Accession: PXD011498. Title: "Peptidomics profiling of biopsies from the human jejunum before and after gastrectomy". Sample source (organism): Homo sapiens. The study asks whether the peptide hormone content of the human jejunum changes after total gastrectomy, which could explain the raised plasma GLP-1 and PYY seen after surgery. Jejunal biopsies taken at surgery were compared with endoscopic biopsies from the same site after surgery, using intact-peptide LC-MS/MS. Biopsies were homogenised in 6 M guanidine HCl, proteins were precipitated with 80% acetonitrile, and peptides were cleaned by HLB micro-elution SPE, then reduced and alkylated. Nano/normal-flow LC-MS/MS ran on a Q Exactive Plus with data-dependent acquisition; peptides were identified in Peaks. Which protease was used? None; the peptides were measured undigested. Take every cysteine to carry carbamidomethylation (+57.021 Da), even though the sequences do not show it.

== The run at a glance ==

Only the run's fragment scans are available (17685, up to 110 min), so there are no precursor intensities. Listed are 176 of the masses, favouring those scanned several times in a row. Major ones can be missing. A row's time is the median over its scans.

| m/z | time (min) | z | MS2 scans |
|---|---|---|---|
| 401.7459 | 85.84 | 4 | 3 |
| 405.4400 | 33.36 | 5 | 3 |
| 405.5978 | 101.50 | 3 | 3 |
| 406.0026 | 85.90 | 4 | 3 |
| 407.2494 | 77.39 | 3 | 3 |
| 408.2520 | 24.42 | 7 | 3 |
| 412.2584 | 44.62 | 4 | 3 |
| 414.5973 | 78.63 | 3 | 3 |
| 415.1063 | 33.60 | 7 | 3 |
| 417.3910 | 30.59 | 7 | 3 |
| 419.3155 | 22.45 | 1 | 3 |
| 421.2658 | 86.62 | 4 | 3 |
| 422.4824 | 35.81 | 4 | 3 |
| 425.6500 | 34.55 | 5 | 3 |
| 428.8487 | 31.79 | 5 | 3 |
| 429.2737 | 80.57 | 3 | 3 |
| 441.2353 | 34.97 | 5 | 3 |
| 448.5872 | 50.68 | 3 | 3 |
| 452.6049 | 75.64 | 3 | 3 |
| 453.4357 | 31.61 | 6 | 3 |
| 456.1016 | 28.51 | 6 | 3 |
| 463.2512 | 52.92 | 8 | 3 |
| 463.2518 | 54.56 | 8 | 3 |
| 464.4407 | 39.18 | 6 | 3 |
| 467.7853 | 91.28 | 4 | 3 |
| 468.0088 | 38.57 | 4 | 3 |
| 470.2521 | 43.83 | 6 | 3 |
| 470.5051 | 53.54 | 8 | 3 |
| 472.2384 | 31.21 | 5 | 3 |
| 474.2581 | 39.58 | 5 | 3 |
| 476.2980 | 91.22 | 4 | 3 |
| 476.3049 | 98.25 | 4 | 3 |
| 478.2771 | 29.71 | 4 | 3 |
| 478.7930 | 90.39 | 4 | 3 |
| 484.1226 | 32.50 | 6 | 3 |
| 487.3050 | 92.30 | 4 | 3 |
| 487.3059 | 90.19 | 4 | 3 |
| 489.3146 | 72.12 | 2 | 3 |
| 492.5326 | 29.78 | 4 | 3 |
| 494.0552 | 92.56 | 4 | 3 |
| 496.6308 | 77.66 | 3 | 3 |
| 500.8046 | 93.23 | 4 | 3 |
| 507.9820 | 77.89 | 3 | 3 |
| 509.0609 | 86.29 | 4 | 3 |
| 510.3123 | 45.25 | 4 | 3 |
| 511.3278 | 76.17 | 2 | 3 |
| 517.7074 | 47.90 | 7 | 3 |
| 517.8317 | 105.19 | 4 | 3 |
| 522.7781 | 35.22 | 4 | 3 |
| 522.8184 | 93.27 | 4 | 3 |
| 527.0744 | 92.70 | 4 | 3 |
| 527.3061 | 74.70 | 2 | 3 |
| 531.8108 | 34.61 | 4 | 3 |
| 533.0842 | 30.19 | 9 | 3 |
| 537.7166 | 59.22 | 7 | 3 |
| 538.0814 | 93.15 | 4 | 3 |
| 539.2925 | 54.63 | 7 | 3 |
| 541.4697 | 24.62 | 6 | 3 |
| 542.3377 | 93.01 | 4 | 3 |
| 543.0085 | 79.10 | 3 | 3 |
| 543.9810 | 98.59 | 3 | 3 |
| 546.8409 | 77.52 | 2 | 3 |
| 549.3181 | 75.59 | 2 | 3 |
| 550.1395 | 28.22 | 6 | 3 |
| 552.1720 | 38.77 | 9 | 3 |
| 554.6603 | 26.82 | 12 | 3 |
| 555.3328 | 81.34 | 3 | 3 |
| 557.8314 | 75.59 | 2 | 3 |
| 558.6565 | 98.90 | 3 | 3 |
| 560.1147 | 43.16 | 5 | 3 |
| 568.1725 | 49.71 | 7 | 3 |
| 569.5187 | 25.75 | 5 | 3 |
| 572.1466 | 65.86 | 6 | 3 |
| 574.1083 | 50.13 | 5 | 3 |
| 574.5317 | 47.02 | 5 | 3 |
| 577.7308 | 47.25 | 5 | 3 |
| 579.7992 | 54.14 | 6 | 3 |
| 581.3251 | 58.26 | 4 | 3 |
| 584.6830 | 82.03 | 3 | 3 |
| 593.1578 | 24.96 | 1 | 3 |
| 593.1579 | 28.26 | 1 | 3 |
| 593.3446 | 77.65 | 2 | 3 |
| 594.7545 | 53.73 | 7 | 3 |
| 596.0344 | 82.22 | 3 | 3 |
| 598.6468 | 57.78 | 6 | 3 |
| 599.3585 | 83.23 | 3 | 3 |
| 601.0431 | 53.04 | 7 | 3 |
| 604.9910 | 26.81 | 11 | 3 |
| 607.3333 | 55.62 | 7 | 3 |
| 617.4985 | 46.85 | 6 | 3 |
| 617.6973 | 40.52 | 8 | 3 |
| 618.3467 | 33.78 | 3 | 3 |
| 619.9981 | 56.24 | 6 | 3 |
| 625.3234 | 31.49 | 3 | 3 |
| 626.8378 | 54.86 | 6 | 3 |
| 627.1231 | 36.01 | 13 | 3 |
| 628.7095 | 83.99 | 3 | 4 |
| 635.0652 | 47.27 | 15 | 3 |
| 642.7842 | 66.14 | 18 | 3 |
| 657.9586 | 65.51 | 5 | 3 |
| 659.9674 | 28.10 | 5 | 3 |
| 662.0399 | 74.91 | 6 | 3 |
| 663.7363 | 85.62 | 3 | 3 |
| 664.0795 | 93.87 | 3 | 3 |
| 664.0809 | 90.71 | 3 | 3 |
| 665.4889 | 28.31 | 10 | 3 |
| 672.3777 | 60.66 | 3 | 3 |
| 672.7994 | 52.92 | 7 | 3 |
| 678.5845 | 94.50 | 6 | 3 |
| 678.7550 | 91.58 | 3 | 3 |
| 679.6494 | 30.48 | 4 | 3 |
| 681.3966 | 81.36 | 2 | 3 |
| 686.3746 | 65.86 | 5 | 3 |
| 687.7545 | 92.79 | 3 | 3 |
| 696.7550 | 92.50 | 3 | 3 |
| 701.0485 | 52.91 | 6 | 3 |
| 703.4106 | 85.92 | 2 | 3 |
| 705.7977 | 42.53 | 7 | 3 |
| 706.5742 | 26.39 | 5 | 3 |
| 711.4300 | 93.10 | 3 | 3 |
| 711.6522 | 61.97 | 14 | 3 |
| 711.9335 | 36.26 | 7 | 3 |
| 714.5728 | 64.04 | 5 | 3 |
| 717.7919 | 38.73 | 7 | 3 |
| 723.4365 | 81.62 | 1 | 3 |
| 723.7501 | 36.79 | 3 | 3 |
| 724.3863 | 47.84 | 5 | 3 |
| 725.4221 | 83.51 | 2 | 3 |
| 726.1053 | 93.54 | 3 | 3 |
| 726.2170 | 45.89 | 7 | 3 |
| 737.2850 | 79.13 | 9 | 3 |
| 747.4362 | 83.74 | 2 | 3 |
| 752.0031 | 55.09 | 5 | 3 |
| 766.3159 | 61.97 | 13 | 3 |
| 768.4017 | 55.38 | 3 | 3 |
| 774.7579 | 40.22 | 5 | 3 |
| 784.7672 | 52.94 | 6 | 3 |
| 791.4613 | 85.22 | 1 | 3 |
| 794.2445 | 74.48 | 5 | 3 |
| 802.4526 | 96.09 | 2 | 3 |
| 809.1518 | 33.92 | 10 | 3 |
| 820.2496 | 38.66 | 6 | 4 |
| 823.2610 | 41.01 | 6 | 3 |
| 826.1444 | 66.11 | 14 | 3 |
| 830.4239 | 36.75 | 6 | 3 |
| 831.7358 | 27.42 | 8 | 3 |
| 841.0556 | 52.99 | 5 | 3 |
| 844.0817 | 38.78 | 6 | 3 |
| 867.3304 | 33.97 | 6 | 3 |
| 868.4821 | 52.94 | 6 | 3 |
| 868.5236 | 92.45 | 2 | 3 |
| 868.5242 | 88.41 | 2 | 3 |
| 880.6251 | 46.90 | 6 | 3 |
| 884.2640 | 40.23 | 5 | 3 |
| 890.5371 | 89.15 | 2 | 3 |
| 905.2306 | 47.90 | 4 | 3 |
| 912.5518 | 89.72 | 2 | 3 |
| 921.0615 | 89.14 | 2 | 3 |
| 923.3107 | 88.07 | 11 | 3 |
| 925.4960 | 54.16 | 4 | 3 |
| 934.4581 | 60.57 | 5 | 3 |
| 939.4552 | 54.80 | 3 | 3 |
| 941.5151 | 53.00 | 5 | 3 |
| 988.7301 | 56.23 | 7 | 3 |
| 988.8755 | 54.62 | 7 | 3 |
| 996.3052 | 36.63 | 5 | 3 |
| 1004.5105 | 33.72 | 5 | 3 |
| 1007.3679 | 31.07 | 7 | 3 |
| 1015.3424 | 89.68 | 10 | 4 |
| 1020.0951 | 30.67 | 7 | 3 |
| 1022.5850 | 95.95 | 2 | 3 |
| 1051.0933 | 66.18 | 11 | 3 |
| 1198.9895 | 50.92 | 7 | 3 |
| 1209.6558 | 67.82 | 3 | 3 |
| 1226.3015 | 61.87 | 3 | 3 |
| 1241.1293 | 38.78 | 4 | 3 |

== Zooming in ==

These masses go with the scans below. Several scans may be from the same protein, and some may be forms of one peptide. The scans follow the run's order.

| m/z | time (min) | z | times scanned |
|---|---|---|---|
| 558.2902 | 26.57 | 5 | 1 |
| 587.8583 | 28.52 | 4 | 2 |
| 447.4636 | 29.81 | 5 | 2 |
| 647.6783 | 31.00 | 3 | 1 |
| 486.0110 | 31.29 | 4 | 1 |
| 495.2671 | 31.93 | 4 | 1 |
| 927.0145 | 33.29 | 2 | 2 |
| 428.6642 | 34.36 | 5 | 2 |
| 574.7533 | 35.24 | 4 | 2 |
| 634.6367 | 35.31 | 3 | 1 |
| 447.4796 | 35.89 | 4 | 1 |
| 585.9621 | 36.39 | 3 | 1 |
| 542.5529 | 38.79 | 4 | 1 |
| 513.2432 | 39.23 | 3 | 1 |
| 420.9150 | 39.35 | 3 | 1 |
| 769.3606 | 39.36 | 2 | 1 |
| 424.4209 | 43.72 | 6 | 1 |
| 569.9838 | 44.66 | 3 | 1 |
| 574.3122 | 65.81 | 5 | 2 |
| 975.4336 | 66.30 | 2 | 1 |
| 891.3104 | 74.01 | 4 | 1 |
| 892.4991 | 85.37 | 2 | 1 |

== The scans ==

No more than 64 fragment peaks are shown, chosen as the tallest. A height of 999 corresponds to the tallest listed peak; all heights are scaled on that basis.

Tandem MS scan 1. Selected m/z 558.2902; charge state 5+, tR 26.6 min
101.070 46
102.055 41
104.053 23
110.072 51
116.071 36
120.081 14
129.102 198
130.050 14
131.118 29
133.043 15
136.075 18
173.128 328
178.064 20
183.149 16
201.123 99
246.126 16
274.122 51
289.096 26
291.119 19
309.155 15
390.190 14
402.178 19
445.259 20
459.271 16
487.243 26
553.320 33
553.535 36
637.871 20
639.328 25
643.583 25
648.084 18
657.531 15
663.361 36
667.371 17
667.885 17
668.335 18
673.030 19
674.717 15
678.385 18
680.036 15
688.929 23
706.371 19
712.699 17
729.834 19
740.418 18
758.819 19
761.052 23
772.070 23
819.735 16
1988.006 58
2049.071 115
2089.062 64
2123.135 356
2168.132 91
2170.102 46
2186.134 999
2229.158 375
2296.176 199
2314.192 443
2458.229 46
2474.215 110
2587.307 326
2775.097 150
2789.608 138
Candidates: {"TVLCQPTGGKARLTEGCSFRRKQH": 0.90}
Assignments:
- Imm-Q, 101.070
- Imm-E, 102.055
- Imm-H, 110.072
- Imm-F, 120.081
- Imm-C(cam), 133.043
- a2, 173.128
- b2, 201.123
- LC-CO internal, 246.126
- LC internal, 274.122
- CQ internal, 289.096
- LCQ internal, 402.178
- y20+++, 772.070
- y18, 2089.062
- y19-H2O, 2168.132
- y19, 2186.134
- y20-H2O, 2296.176
- y20, 2314.192
- y21, 2474.215
- y22, 2587.307

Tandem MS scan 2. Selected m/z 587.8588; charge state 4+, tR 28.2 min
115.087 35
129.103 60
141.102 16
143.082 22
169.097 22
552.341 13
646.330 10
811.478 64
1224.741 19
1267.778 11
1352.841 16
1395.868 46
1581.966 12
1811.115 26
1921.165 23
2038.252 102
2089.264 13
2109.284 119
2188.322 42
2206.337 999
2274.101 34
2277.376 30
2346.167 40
Candidates: {"AAPAVQTKTKKTLAKPNIRNVV": 0.90}
Assignments:
- a2, 115.087
- AP-CO internal, 141.102
- b2, 143.082
- AP internal, 169.097
- y20++++, 552.341
- y7, 811.478
- y11, 1224.741
- y12, 1352.841
- y14, 1581.966
- y16, 1811.115
- y17-H2O, 1921.165
- y18, 2038.252
- y19, 2109.284
- y20-H2O, 2188.322
- y20, 2206.337
- y21, 2277.376

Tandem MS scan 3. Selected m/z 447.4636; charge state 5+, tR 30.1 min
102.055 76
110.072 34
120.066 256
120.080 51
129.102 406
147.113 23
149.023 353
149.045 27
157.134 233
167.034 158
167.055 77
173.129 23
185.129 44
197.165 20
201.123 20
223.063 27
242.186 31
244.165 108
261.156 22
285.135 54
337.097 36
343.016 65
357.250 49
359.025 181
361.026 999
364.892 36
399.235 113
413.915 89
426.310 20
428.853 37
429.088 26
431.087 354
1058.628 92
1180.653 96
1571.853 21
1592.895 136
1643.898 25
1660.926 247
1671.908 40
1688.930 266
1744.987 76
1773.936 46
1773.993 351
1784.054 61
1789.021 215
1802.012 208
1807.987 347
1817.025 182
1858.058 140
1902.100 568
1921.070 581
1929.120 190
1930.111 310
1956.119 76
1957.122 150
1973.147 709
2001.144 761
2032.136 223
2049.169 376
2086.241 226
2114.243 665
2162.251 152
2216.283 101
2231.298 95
Candidates: {"ALKISQIHERTGRRGPTVIT": 0.90}
Assignments:
- y1-H2O, 102.055
- Imm-H, 110.072
- y1, 120.066
- a2, 157.134
- b2, 185.129
- b4, 426.310
- y14, 1592.895
- y16, 1807.987
- y17, 1921.070
- a18, 1973.147
- b18, 2001.144
- y18-NH3, 2032.136
- y18, 2049.169
- a19, 2086.241
- b19, 2114.243
- y19, 2162.251

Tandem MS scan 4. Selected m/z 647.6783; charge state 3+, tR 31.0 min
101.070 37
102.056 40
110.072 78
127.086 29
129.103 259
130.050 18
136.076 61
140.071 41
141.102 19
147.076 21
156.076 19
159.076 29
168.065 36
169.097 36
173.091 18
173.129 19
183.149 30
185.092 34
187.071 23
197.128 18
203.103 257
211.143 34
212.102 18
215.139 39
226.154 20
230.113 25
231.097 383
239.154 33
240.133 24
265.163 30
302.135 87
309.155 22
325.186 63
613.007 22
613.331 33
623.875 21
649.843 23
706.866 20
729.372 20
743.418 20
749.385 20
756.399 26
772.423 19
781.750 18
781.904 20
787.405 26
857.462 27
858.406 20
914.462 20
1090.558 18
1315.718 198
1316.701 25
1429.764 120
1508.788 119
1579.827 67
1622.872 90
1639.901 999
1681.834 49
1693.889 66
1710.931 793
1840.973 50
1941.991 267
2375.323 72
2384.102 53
Candidates: {"TEAPLNPKANREKMTQI": 0.90}
Assignments:
- Imm-Q, 101.070
- Imm-E, 102.056
- AP-CO internal, 141.102
- AP internal, 169.097
- PL-CO internal, 183.149
- a2, 203.103
- PL internal, 211.143
- NP internal, 212.102
- PK internal, 226.154
- TQ internal, 230.113
- b2, 231.097
- b3, 302.135
- PLN internal, 325.186
- y11-NH3++, 649.843
- y12-NH3++, 706.866
- y6, 749.385
- b14-H2O++, 781.904
- y9, 1090.558
- y11, 1315.718
- y12, 1429.764
- y14-NH3, 1622.872
- y14, 1639.901
- y15-NH3, 1693.889
- y15, 1710.931

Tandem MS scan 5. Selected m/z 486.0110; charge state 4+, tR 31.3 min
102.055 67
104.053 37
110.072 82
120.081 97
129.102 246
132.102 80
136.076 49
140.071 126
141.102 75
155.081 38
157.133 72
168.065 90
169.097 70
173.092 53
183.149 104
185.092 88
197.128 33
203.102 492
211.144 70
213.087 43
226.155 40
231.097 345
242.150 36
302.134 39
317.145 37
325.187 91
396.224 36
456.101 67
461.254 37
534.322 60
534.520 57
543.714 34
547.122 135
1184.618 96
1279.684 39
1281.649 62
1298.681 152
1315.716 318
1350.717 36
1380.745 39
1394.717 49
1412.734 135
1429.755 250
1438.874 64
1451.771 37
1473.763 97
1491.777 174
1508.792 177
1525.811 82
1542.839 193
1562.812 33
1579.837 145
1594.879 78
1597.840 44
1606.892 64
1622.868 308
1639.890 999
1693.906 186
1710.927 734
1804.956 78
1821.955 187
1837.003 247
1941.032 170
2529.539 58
The same neutral mass as scan 4, at another charge and at about the same time. Shared peaks include that scan's b2, b3, y11, y12, y14 and y15.
Candidates: {"TEAPLNPKANREKMTQI": 0.90}
Assignments:
- Imm-E, 102.055
- Imm-M, 104.053
- y1, 132.102
- AP-CO internal, 141.102
- AP internal, 169.097
- PL-CO internal, 183.149
- a2, 203.102
- PL internal, 211.144
- b2-H2O, 213.087
- PK internal, 226.155
- b2, 231.097
- y2-H2O, 242.150
- b3, 302.134
- PLN internal, 325.187
- APLN internal, 396.224
- y11-NH3, 1298.681
- y11, 1315.716
- y12-NH3, 1412.734
- y12, 1429.755
- y13-NH3, 1525.811
- y13, 1542.839
- b14-H2O, 1562.812
- y14-NH3, 1622.868
- y14, 1639.890
- y15-NH3, 1693.906
- y15, 1710.927
- y16-H2O, 1821.955

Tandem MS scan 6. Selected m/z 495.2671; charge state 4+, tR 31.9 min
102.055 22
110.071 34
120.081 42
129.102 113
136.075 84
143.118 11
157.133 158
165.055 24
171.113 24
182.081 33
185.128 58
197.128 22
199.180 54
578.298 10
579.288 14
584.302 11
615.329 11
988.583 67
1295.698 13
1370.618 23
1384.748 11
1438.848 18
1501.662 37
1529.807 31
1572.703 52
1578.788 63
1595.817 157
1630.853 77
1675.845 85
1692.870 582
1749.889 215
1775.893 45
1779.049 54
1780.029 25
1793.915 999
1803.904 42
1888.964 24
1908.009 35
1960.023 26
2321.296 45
Candidates: {"AITPPNRAPPPSGRMRPY": 0.90}
Assignments:
- Imm-Y, 136.075
- a2, 157.133
- y1, 182.081
- b2, 185.128
- y14-NH3, 1578.788
- y14, 1595.817
- y15-NH3, 1675.845
- y15, 1692.870
- y16-H2O, 1775.893
- y16, 1793.915

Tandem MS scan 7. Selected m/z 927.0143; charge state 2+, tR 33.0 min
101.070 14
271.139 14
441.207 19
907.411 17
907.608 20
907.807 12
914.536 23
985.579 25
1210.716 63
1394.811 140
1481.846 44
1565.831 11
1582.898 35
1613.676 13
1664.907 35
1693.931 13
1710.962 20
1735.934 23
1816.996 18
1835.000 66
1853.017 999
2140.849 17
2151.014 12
Candidates: {"AAQTSPSPKAGAATGRIVAV": 0.99}
Assignments:
- Imm-Q, 101.070
- b3, 271.139
- b5-H2O, 441.207
- y10, 914.536
- y11, 985.579
- y13, 1210.716
- y15, 1394.811
- y16, 1481.846
- b17, 1565.831
- y17, 1582.898
- b18, 1664.907
- y18-NH3, 1693.931
- y18, 1710.962
- b19, 1735.934
- prec, 1853.017

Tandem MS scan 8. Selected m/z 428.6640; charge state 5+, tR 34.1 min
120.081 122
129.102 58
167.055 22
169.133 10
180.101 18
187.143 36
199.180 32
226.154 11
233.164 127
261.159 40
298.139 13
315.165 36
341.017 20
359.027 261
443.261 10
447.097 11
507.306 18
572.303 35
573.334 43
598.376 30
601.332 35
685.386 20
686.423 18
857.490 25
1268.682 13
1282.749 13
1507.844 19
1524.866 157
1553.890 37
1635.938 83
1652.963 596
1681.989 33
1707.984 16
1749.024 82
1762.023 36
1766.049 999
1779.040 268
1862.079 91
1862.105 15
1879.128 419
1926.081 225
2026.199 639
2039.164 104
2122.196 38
Candidates: {"IFIIKGLRKSNAAERRGPL": 0.90}
Assignments:
- Imm-F, 120.081
- a2, 233.164
- b2, 261.159
- y5, 598.376
- y14-NH3, 1507.844
- y14, 1524.866
- y15-NH3, 1635.938
- y15, 1652.963
- y16-NH3, 1749.024
- y16, 1766.049
- y17-NH3, 1862.105
- y17, 1879.128
- y18, 2026.199

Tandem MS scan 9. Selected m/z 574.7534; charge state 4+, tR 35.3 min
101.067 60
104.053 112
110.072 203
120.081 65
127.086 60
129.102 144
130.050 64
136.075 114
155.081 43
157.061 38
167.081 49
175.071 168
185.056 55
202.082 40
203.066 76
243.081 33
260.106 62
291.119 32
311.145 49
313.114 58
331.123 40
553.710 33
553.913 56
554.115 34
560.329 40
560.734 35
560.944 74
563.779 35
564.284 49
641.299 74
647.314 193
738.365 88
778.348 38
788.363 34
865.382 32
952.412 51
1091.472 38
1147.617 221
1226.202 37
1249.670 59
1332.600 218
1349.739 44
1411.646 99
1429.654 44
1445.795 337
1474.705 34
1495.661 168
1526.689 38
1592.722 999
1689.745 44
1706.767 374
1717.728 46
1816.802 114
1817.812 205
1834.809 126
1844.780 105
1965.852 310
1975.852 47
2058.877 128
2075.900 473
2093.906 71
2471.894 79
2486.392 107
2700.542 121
Candidates: {"DSQMQNPYSRHSSMPRPDY": 0.99}
Assignments:
- Imm-M, 104.053
- Imm-H, 110.072
- Imm-Y, 136.075
- a2, 175.071
- b2-H2O, 185.056
- b2, 203.066
- QM internal, 260.106
- b3-H2O, 313.114
- b3, 331.123
- y5, 647.314
- y6, 778.348
- y7, 865.382
- y8, 952.412
- y11, 1332.600
- y12, 1495.661
- y13, 1592.722
- y14-NH3, 1689.745
- y14, 1706.767
- y15-H2O, 1816.802
- y15-NH3, 1817.812
- y15, 1834.809
- y16, 1965.852
- y17-H2O, 2075.900
- y17, 2093.906

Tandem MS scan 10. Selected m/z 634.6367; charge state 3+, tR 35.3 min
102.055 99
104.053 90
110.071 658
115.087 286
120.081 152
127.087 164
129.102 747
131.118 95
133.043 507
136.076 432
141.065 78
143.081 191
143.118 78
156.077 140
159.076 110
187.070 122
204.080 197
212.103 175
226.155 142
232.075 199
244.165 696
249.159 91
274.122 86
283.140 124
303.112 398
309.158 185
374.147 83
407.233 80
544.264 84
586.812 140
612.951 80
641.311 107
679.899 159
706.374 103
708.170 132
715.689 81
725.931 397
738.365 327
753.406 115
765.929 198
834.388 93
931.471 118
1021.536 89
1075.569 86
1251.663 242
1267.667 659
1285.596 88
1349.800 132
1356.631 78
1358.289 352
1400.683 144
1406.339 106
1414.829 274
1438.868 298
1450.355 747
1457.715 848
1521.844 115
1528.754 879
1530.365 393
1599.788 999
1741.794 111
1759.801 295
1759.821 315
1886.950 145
Candidates: {"AACAAGGQGHAMIVEAYPK": 0.99}
Assignments:
- Imm-E, 102.055
- Imm-M, 104.053
- Imm-H, 110.071
- a2, 115.087
- y1-H2O, 129.102
- Imm-C(cam), 133.043
- Imm-Y, 136.076
- b2, 143.081
- AC-CO internal, 204.080
- y2-H2O, 226.155
- AC internal, 232.075
- y2, 244.165
- b3, 303.112
- b4, 374.147
- y6, 706.374
- y9, 1021.536
- y13, 1400.683
- y14, 1457.715
- y15, 1528.754
- y16, 1599.788
- y17-H2O, 1741.794
- y17, 1759.821

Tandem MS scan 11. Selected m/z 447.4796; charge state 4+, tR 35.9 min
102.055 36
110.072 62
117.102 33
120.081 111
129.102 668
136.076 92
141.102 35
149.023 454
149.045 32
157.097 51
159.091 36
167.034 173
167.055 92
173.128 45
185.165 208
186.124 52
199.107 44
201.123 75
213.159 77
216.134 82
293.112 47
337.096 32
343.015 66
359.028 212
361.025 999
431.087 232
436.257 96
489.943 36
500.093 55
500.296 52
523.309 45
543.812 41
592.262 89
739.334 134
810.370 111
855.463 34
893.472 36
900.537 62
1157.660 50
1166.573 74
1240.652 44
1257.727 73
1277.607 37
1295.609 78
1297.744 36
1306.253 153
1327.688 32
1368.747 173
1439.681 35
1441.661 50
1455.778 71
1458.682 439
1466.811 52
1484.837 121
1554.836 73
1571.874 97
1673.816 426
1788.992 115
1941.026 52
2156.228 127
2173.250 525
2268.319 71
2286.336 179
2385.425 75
Candidates: {"ISKYELDKAFSDRNT": 0.99}
Assignments:
- y1-H2O, 102.055
- Imm-F, 120.081
- Imm-Y, 136.076
- a2, 173.128
- b2, 201.123
- y5, 592.262
- y6, 739.334
- y7, 810.370
- y10, 1166.573
- y11-H2O, 1277.607
- y11, 1295.609
- y12-NH3, 1441.661
- y12, 1458.682
- y14, 1673.816

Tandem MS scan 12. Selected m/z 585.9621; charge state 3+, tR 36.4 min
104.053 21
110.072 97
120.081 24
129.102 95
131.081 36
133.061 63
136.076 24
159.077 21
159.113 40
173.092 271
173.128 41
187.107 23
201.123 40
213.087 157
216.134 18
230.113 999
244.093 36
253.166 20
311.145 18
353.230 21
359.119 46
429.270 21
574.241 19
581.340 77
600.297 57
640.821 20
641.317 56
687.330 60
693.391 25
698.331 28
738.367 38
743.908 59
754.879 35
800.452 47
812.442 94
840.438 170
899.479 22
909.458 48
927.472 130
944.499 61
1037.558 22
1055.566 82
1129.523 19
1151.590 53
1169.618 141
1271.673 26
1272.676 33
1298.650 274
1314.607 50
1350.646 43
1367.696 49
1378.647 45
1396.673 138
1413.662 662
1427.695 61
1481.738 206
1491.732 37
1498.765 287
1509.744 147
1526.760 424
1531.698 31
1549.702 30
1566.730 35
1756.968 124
Candidates: {"VPRIDCVSKNEDIPN": 0.99}
Assignments:
- y1, 133.061
- VS-CO internal, 159.113
- VS internal, 187.107
- y2-NH3, 213.087
- SK internal, 216.134
- y2, 230.113
- NE internal, 244.093
- b3, 353.230
- NED internal, 359.119
- b5, 581.340
- b11-H2O++, 640.821
- b11-NH3++, 641.317
- b12-H2O++, 698.331
- b13-H2O++, 754.879
- a7, 812.442
- b7, 840.438
- a8, 899.479
- b8-H2O, 909.458
- b8, 927.472
- b9-H2O, 1037.558
- b9, 1055.566
- b10-H2O, 1151.590
- b10, 1169.618
- b11, 1298.650
- a13, 1498.765
- b13-NH3, 1509.744
- b13, 1526.760

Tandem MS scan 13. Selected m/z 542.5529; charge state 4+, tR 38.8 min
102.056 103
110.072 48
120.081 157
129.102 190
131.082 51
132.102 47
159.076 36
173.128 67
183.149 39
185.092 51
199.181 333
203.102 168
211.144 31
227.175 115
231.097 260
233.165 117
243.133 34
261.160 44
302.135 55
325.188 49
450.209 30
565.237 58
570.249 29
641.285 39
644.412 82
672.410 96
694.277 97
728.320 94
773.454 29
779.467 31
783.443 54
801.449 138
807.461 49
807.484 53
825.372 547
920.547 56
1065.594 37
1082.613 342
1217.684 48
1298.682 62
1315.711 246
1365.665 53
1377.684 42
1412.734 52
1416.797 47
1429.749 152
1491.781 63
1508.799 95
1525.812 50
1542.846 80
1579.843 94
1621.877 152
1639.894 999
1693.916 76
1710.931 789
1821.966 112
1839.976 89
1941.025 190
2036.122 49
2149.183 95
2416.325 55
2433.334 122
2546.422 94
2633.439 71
Compared with scan 5, the neutral mass is about 226.17 Da heavier. Shared peaks include scan 5's y1, y11, y12, y13, y14 and y15.
Candidates: {"LLTEAPLNPKANREKMTQI": 0.90}
Assignments:
- Imm-E, 102.056
- y1, 132.102
- PL-CO internal, 183.149
- a2, 199.181
- TE-CO internal, 203.102
- PL internal, 211.144
- b2, 227.175
- TE internal, 231.097
- y2-NH3, 243.133
- TEA internal, 302.135
- PLN internal, 325.188
- y11-NH3, 1298.682
- y11, 1315.711
- y12-NH3, 1412.734
- y12, 1429.749
- y13-NH3, 1525.812
- y13, 1542.846
- y14-H2O, 1621.877
- y14, 1639.894
- y15-NH3, 1693.916
- y15, 1710.931
- y16-H2O, 1821.966
- y16, 1839.976
- y17, 1941.025

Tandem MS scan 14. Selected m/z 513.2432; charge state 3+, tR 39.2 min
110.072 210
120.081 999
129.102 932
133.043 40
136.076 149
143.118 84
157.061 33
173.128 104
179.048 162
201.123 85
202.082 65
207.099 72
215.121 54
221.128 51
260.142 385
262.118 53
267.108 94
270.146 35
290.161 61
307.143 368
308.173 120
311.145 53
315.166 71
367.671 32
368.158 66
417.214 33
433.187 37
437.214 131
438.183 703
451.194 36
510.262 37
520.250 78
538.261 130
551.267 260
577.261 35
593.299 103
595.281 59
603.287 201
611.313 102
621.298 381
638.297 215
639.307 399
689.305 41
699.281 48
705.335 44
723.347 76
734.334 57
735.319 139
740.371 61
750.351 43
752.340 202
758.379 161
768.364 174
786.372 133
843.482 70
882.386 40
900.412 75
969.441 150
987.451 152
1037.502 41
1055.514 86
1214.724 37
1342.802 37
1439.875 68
Candidates: {"GIHETTFNSIMKC": 0.99}
Assignments:
- Imm-H, 110.072
- Imm-F, 120.081
- Imm-C(cam), 133.043
- a2, 143.118
- SI-CO internal, 173.128
- y1, 179.048
- SI internal, 201.123
- NS internal, 202.082
- MK internal, 260.142
- FN internal, 262.118
- HE internal, 267.108
- b3-H2O, 290.161
- y2, 307.143
- b3, 308.173
- NSI internal, 315.166
- y6-H2O++, 367.671
- y6-NH3++, 368.158
- b4, 437.214
- y3, 438.183
- a5, 510.262
- b5-H2O, 520.250
- b5, 538.261
- y4, 551.267
- a6, 611.313
- b6-H2O, 621.298
- y5, 638.297
- b6, 639.307
- y6-H2O, 734.334
- y6-NH3, 735.319
- y6, 752.340
- a7, 758.379
- b7-H2O, 768.364
- b7, 786.372
- y7-NH3, 882.386
- b8, 900.412
- b9-H2O, 969.441
- b9, 987.451

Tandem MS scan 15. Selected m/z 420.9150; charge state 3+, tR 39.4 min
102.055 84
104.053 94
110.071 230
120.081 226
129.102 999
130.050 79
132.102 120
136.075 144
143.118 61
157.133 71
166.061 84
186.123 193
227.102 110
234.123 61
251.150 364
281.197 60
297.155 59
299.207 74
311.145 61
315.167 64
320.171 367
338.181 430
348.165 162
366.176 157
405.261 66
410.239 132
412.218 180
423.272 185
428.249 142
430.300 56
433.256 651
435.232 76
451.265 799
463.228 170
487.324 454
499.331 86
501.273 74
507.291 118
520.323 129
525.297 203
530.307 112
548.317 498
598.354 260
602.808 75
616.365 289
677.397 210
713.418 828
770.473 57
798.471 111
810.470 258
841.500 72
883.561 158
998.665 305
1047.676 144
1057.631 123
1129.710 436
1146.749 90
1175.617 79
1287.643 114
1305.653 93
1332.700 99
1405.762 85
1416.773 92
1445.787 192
Candidates: {"IHSLPPEGKLGI": 0.99}
Assignments:
- Imm-E, 102.055
- Imm-H, 110.071
- y1, 132.102
- GK internal, 186.123
- PE internal, 227.102
- b2, 251.150
- EGK-H2O internal, 297.155
- GKL internal, 299.207
- EGK internal, 315.167
- b3-H2O, 320.171
- b3, 338.181
- PEGK internal, 412.218
- a4, 423.272
- EGKL internal, 428.249
- y4, 430.300
- b4-H2O, 433.256
- HSLP internal, 435.232
- b4, 451.265
- y5, 487.324
- a5, 520.323
- b5-H2O, 530.307
- b5, 548.317
- y6-H2O, 598.354
- y6, 616.365
- y7, 713.418
- y8, 810.470

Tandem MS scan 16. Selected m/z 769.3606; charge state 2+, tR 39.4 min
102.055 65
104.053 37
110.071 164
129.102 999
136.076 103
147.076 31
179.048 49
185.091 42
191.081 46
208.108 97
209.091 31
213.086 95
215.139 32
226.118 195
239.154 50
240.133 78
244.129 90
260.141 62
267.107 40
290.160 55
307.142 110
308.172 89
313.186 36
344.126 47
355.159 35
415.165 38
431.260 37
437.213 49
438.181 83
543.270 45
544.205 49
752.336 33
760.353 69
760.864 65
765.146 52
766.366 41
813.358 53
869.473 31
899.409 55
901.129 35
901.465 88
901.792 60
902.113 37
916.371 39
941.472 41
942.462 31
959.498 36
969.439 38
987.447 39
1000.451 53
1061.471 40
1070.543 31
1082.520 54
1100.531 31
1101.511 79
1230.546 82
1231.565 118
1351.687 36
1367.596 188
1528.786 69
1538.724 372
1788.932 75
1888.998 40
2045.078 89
The same neutral mass as scan 14, in a different charge state and at about the same time. Recurring here: scan 14's b3, b4, b9, y1, y2, y3 and y6.
Candidates: {"GIHETTFNSIMKC": 0.99}
Assignments:
- Imm-E, 102.055
- Imm-M, 104.053
- Imm-H, 110.071
- y1, 179.048
- b3-H2O, 290.160
- y2, 307.142
- b3, 308.172
- b4, 437.213
- y3, 438.181
- y6, 752.336
- prec-H2O++, 760.353
- y7, 899.409
- b9-H2O, 969.439
- b9, 987.447
- y8, 1000.451
- b10-H2O, 1082.520
- b10, 1100.531
- y9, 1101.511
- y10, 1230.546
- b11, 1231.565
- y11, 1367.596

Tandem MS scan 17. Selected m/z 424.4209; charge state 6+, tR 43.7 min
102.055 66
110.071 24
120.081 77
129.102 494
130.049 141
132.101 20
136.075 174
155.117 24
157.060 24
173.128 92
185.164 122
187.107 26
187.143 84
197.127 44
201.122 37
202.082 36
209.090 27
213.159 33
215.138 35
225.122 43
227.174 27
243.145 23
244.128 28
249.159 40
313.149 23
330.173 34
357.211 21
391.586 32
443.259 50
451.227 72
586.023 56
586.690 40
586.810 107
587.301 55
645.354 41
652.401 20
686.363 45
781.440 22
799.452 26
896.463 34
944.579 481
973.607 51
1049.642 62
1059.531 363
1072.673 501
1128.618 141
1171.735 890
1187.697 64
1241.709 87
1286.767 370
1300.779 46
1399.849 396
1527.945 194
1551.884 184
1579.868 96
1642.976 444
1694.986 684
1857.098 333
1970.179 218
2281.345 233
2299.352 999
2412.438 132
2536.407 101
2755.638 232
Candidates: {"(ac)-SLSNKLTLDKLDVKGKRVVMRV": 0.99}
Assignments:
- a1, 102.055
- b1, 130.049
- LS-CO internal, 173.128
- LS internal, 201.122
- SN internal, 202.082
- a2, 215.138
- b2-H2O, 225.122
- NK internal, 243.145
- DK internal, 244.128
- SNK internal, 330.173
- LDK internal, 357.211
- LSNK internal, 443.259
- y15+++, 586.023
- b14++, 799.452
- y8, 944.579
- y18++, 1049.642
- y9, 1072.673
- y10, 1171.735
- y11, 1286.767
- y12, 1399.849
- y13, 1527.945
- y14, 1642.976
- y16, 1857.098
- y17, 1970.179
- y20-H2O, 2281.345
- y20, 2299.352
- y21, 2412.438

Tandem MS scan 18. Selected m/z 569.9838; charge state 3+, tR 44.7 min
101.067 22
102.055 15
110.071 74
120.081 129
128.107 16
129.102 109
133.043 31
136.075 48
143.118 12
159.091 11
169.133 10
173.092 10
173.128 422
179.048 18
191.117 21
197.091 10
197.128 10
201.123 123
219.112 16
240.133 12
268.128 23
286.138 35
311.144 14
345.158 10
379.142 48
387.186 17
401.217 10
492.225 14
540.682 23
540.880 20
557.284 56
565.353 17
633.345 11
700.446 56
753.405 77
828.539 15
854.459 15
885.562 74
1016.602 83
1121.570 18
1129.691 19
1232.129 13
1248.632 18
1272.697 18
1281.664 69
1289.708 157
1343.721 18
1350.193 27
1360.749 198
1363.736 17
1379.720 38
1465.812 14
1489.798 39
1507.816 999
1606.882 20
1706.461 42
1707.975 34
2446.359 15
Candidates: {"TVFACLMGKGLNRIK": 0.99}
Assignments:
- Imm-F, 120.081
- y1-H2O, 129.102
- Imm-C(cam), 133.043
- a2, 173.128
- FA-CO internal, 191.117
- b2, 201.123
- FA internal, 219.112
- ACL internal, 345.158
- FAC internal, 379.142
- b4-H2O, 401.217
- FACL internal, 492.225
- y10++, 565.353
- y6, 700.446
- y7, 828.539
- y8, 885.562
- y9, 1016.602
- y10, 1129.691
- y11-NH3, 1272.697
- y11, 1289.708
- y12-NH3, 1343.721
- y12, 1360.749
- y13, 1507.816
- y14, 1606.882

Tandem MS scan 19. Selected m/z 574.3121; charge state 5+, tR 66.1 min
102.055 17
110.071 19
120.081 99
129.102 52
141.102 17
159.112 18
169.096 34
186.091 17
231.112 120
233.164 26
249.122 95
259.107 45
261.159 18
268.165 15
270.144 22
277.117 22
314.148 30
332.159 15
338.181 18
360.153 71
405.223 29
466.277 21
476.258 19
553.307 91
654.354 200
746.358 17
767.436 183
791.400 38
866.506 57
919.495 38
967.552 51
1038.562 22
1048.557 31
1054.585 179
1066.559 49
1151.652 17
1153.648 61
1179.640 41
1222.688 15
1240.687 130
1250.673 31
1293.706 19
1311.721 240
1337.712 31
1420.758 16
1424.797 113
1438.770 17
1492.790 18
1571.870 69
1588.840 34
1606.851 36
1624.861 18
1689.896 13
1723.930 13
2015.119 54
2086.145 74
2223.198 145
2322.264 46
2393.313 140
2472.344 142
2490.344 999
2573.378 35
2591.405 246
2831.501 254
Candidates: {"TSALRSM(ox)RFLQILRMVRMDRRGGT": 0.90}
Assignments:
- y1-H2O, 102.055
- Imm-F, 120.081
- b11++, 654.354
- b7-NH3, 746.358
- b13++, 767.436
- b8, 919.495
- a9, 1038.562
- b9-H2O, 1048.557
- b9, 1066.559
- a10, 1151.652
- b10, 1179.640
- b22-NH3++, 1337.712
- b19, 2322.264
- y21-NH3, 2591.405

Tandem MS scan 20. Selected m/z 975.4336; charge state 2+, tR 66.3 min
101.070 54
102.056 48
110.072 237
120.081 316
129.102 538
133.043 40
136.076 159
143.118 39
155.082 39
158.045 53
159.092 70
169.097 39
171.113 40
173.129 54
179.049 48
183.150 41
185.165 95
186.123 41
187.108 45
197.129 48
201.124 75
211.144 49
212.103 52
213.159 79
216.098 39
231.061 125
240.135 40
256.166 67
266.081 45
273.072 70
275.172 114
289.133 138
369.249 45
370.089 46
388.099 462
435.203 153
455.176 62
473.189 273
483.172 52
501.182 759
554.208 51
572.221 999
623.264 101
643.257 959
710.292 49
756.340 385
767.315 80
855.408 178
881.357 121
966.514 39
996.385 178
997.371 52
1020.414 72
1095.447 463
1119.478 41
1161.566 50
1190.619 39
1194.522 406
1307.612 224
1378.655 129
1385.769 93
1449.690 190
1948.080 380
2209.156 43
Candidates: {"(ac)-DDDIAALVVDNGSGMCKAG": 0.99}
Assignments:
- Imm-C(cam), 133.043
- b1, 158.045
- LV-CO internal, 185.165
- LV internal, 213.159
- DD internal, 231.061
- IAA internal, 256.166
- b2, 273.072
- y3, 275.172
- CK internal, 289.133
- IAAL internal, 369.249
- b3-H2O, 370.089
- b3, 388.099
- y4, 435.203
- a4, 473.189
- b4-H2O, 483.172
- b4, 501.182
- b5-H2O, 554.208
- b5, 572.221
- y6, 623.264
- b6, 643.257
- y7, 710.292
- b7, 756.340
- y8, 767.315
- b8, 855.408
- y9, 881.357
- y10, 996.385
- y11, 1095.447
- y12, 1194.522
- y13, 1307.612
- y14, 1378.655
- y15, 1449.690

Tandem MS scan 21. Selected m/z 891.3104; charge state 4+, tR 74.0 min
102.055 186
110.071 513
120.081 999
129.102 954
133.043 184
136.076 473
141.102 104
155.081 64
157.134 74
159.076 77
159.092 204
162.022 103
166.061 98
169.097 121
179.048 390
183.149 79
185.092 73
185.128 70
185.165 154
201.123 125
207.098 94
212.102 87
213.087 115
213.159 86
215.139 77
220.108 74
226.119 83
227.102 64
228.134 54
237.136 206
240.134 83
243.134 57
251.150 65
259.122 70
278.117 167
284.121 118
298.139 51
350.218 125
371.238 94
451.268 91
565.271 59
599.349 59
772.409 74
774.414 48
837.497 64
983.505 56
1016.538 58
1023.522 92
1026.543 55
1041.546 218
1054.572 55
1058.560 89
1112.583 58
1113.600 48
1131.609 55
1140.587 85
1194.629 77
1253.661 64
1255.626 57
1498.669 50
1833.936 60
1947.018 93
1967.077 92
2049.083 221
Candidates: no confident match

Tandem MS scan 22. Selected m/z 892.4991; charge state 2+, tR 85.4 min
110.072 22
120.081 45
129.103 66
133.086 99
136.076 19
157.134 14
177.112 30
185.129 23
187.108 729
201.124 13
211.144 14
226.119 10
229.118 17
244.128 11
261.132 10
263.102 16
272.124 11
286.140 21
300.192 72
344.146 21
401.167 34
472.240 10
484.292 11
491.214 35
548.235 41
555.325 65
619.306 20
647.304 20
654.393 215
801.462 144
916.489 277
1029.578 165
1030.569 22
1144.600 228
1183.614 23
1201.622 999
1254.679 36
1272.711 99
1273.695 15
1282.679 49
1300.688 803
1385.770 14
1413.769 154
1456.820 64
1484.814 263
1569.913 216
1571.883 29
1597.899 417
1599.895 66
Candidates: {"(ac)-TLRAAVFDLDGVLALPA": 0.99}
Assignments:
- Imm-F, 120.081
- LA-CO internal, 157.134
- LA internal, 185.129
- y2, 187.108
- DL-CO internal, 201.124
- LP internal, 211.144
- DL internal, 229.118
- FD internal, 263.102
- DGV internal, 272.124
- LDG internal, 286.140
- y3, 300.192
- DLD internal, 344.146
- DLDG internal, 401.167
- b4, 484.292
- FDLD internal, 491.214
- b5, 555.325
- b6, 654.393
- b7, 801.462
- b8, 916.489
- b9, 1029.578
- b10, 1144.600
- b11-H2O, 1183.614
- b11, 1201.622
- b12-H2O, 1282.679
- b12, 1300.688
- a13, 1385.770
- b13, 1413.769
- a14, 1456.820
- b14, 1484.814
- b15, 1597.899

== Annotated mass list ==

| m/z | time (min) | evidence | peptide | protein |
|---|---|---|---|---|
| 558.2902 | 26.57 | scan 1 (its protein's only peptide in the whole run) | TVLCQPTGGKARLTEGCSFRRKQH | RPS27 (or a close relative) (rests on one peptide) |
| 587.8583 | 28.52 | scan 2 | AAPAVQTKTKKTLAKPNIRNVV | HADHB |
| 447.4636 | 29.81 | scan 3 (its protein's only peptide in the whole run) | ALKISQIHERTGRRGPTVIT | PGM5 (rests on one peptide) |
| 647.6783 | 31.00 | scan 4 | TEAPLNPKANREKMTQI | ACTB (or a close relative) |
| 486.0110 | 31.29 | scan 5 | TEAPLNPKANREKMTQI | ACTB (or a close relative) |
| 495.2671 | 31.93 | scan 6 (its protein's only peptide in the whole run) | AITPPNRAPPPSGRMRPY | SAP18 (rests on one peptide) |
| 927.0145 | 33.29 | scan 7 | AAQTSPSPKAGAATGRIVAV | ATP5F1B |
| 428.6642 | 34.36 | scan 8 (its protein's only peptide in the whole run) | IFIIKGLRKSNAAERRGPL | HLA-DRA (rests on one peptide) |
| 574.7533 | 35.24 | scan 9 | DSQMQNPYSRHSSMPRPDY | MUC13 |
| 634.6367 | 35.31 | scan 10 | AACAAGGQGHAMIVEAYPK | HADHB |
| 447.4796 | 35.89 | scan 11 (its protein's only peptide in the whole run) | ISKYELDKAFSDRNT | C3 (rests on one peptide) |
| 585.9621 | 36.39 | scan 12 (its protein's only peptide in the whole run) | VPRIDCVSKNEDIPN | ATP1B3 (rests on one peptide) |
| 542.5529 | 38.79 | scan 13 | LLTEAPLNPKANREKMTQI | ACTB (or a close relative) |
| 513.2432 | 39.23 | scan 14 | GIHETTFNSIMKC | ACTB (or a close relative) |
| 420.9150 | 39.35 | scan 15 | IHSLPPEGKLGI | COX8A |
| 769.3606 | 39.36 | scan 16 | GIHETTFNSIMKC | ACTB (or a close relative) |
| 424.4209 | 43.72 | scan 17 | (ac)-SLSNKLTLDKLDVKGKRVVMRV | PGK1 |
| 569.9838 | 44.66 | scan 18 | TVFACLMGKGLNRIK | PLS1 |
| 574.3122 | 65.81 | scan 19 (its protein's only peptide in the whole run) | TSALRSM(ox)RFLQILRMVRMDRRGGT | KCNQ4 (rests on one peptide) |
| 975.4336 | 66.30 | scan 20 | (ac)-DDDIAALVVDNGSGMCKAG | ACTB |
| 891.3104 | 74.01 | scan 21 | unknown | - |
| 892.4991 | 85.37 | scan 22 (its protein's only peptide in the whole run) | (ac)-TLRAAVFDLDGVLALPA | EPHX2 (rests on one peptide) |

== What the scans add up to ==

- Scans 2 and 10: 2 peptides of Trifunctional enzyme subunit beta, mitochondrial (HADHB, P55084). These scans cover residues 34-55 and 456-474 of its 474 residues.
- Scans 4, 5, 13, 14, 16 and 20: 4 peptides of Actin, cytoplasmic 1 (ACTB, P60709). These scans cover residues 2-20, 104-122 and 273-285 of its 375 residues. 3 of the peptides could also come from a close relative.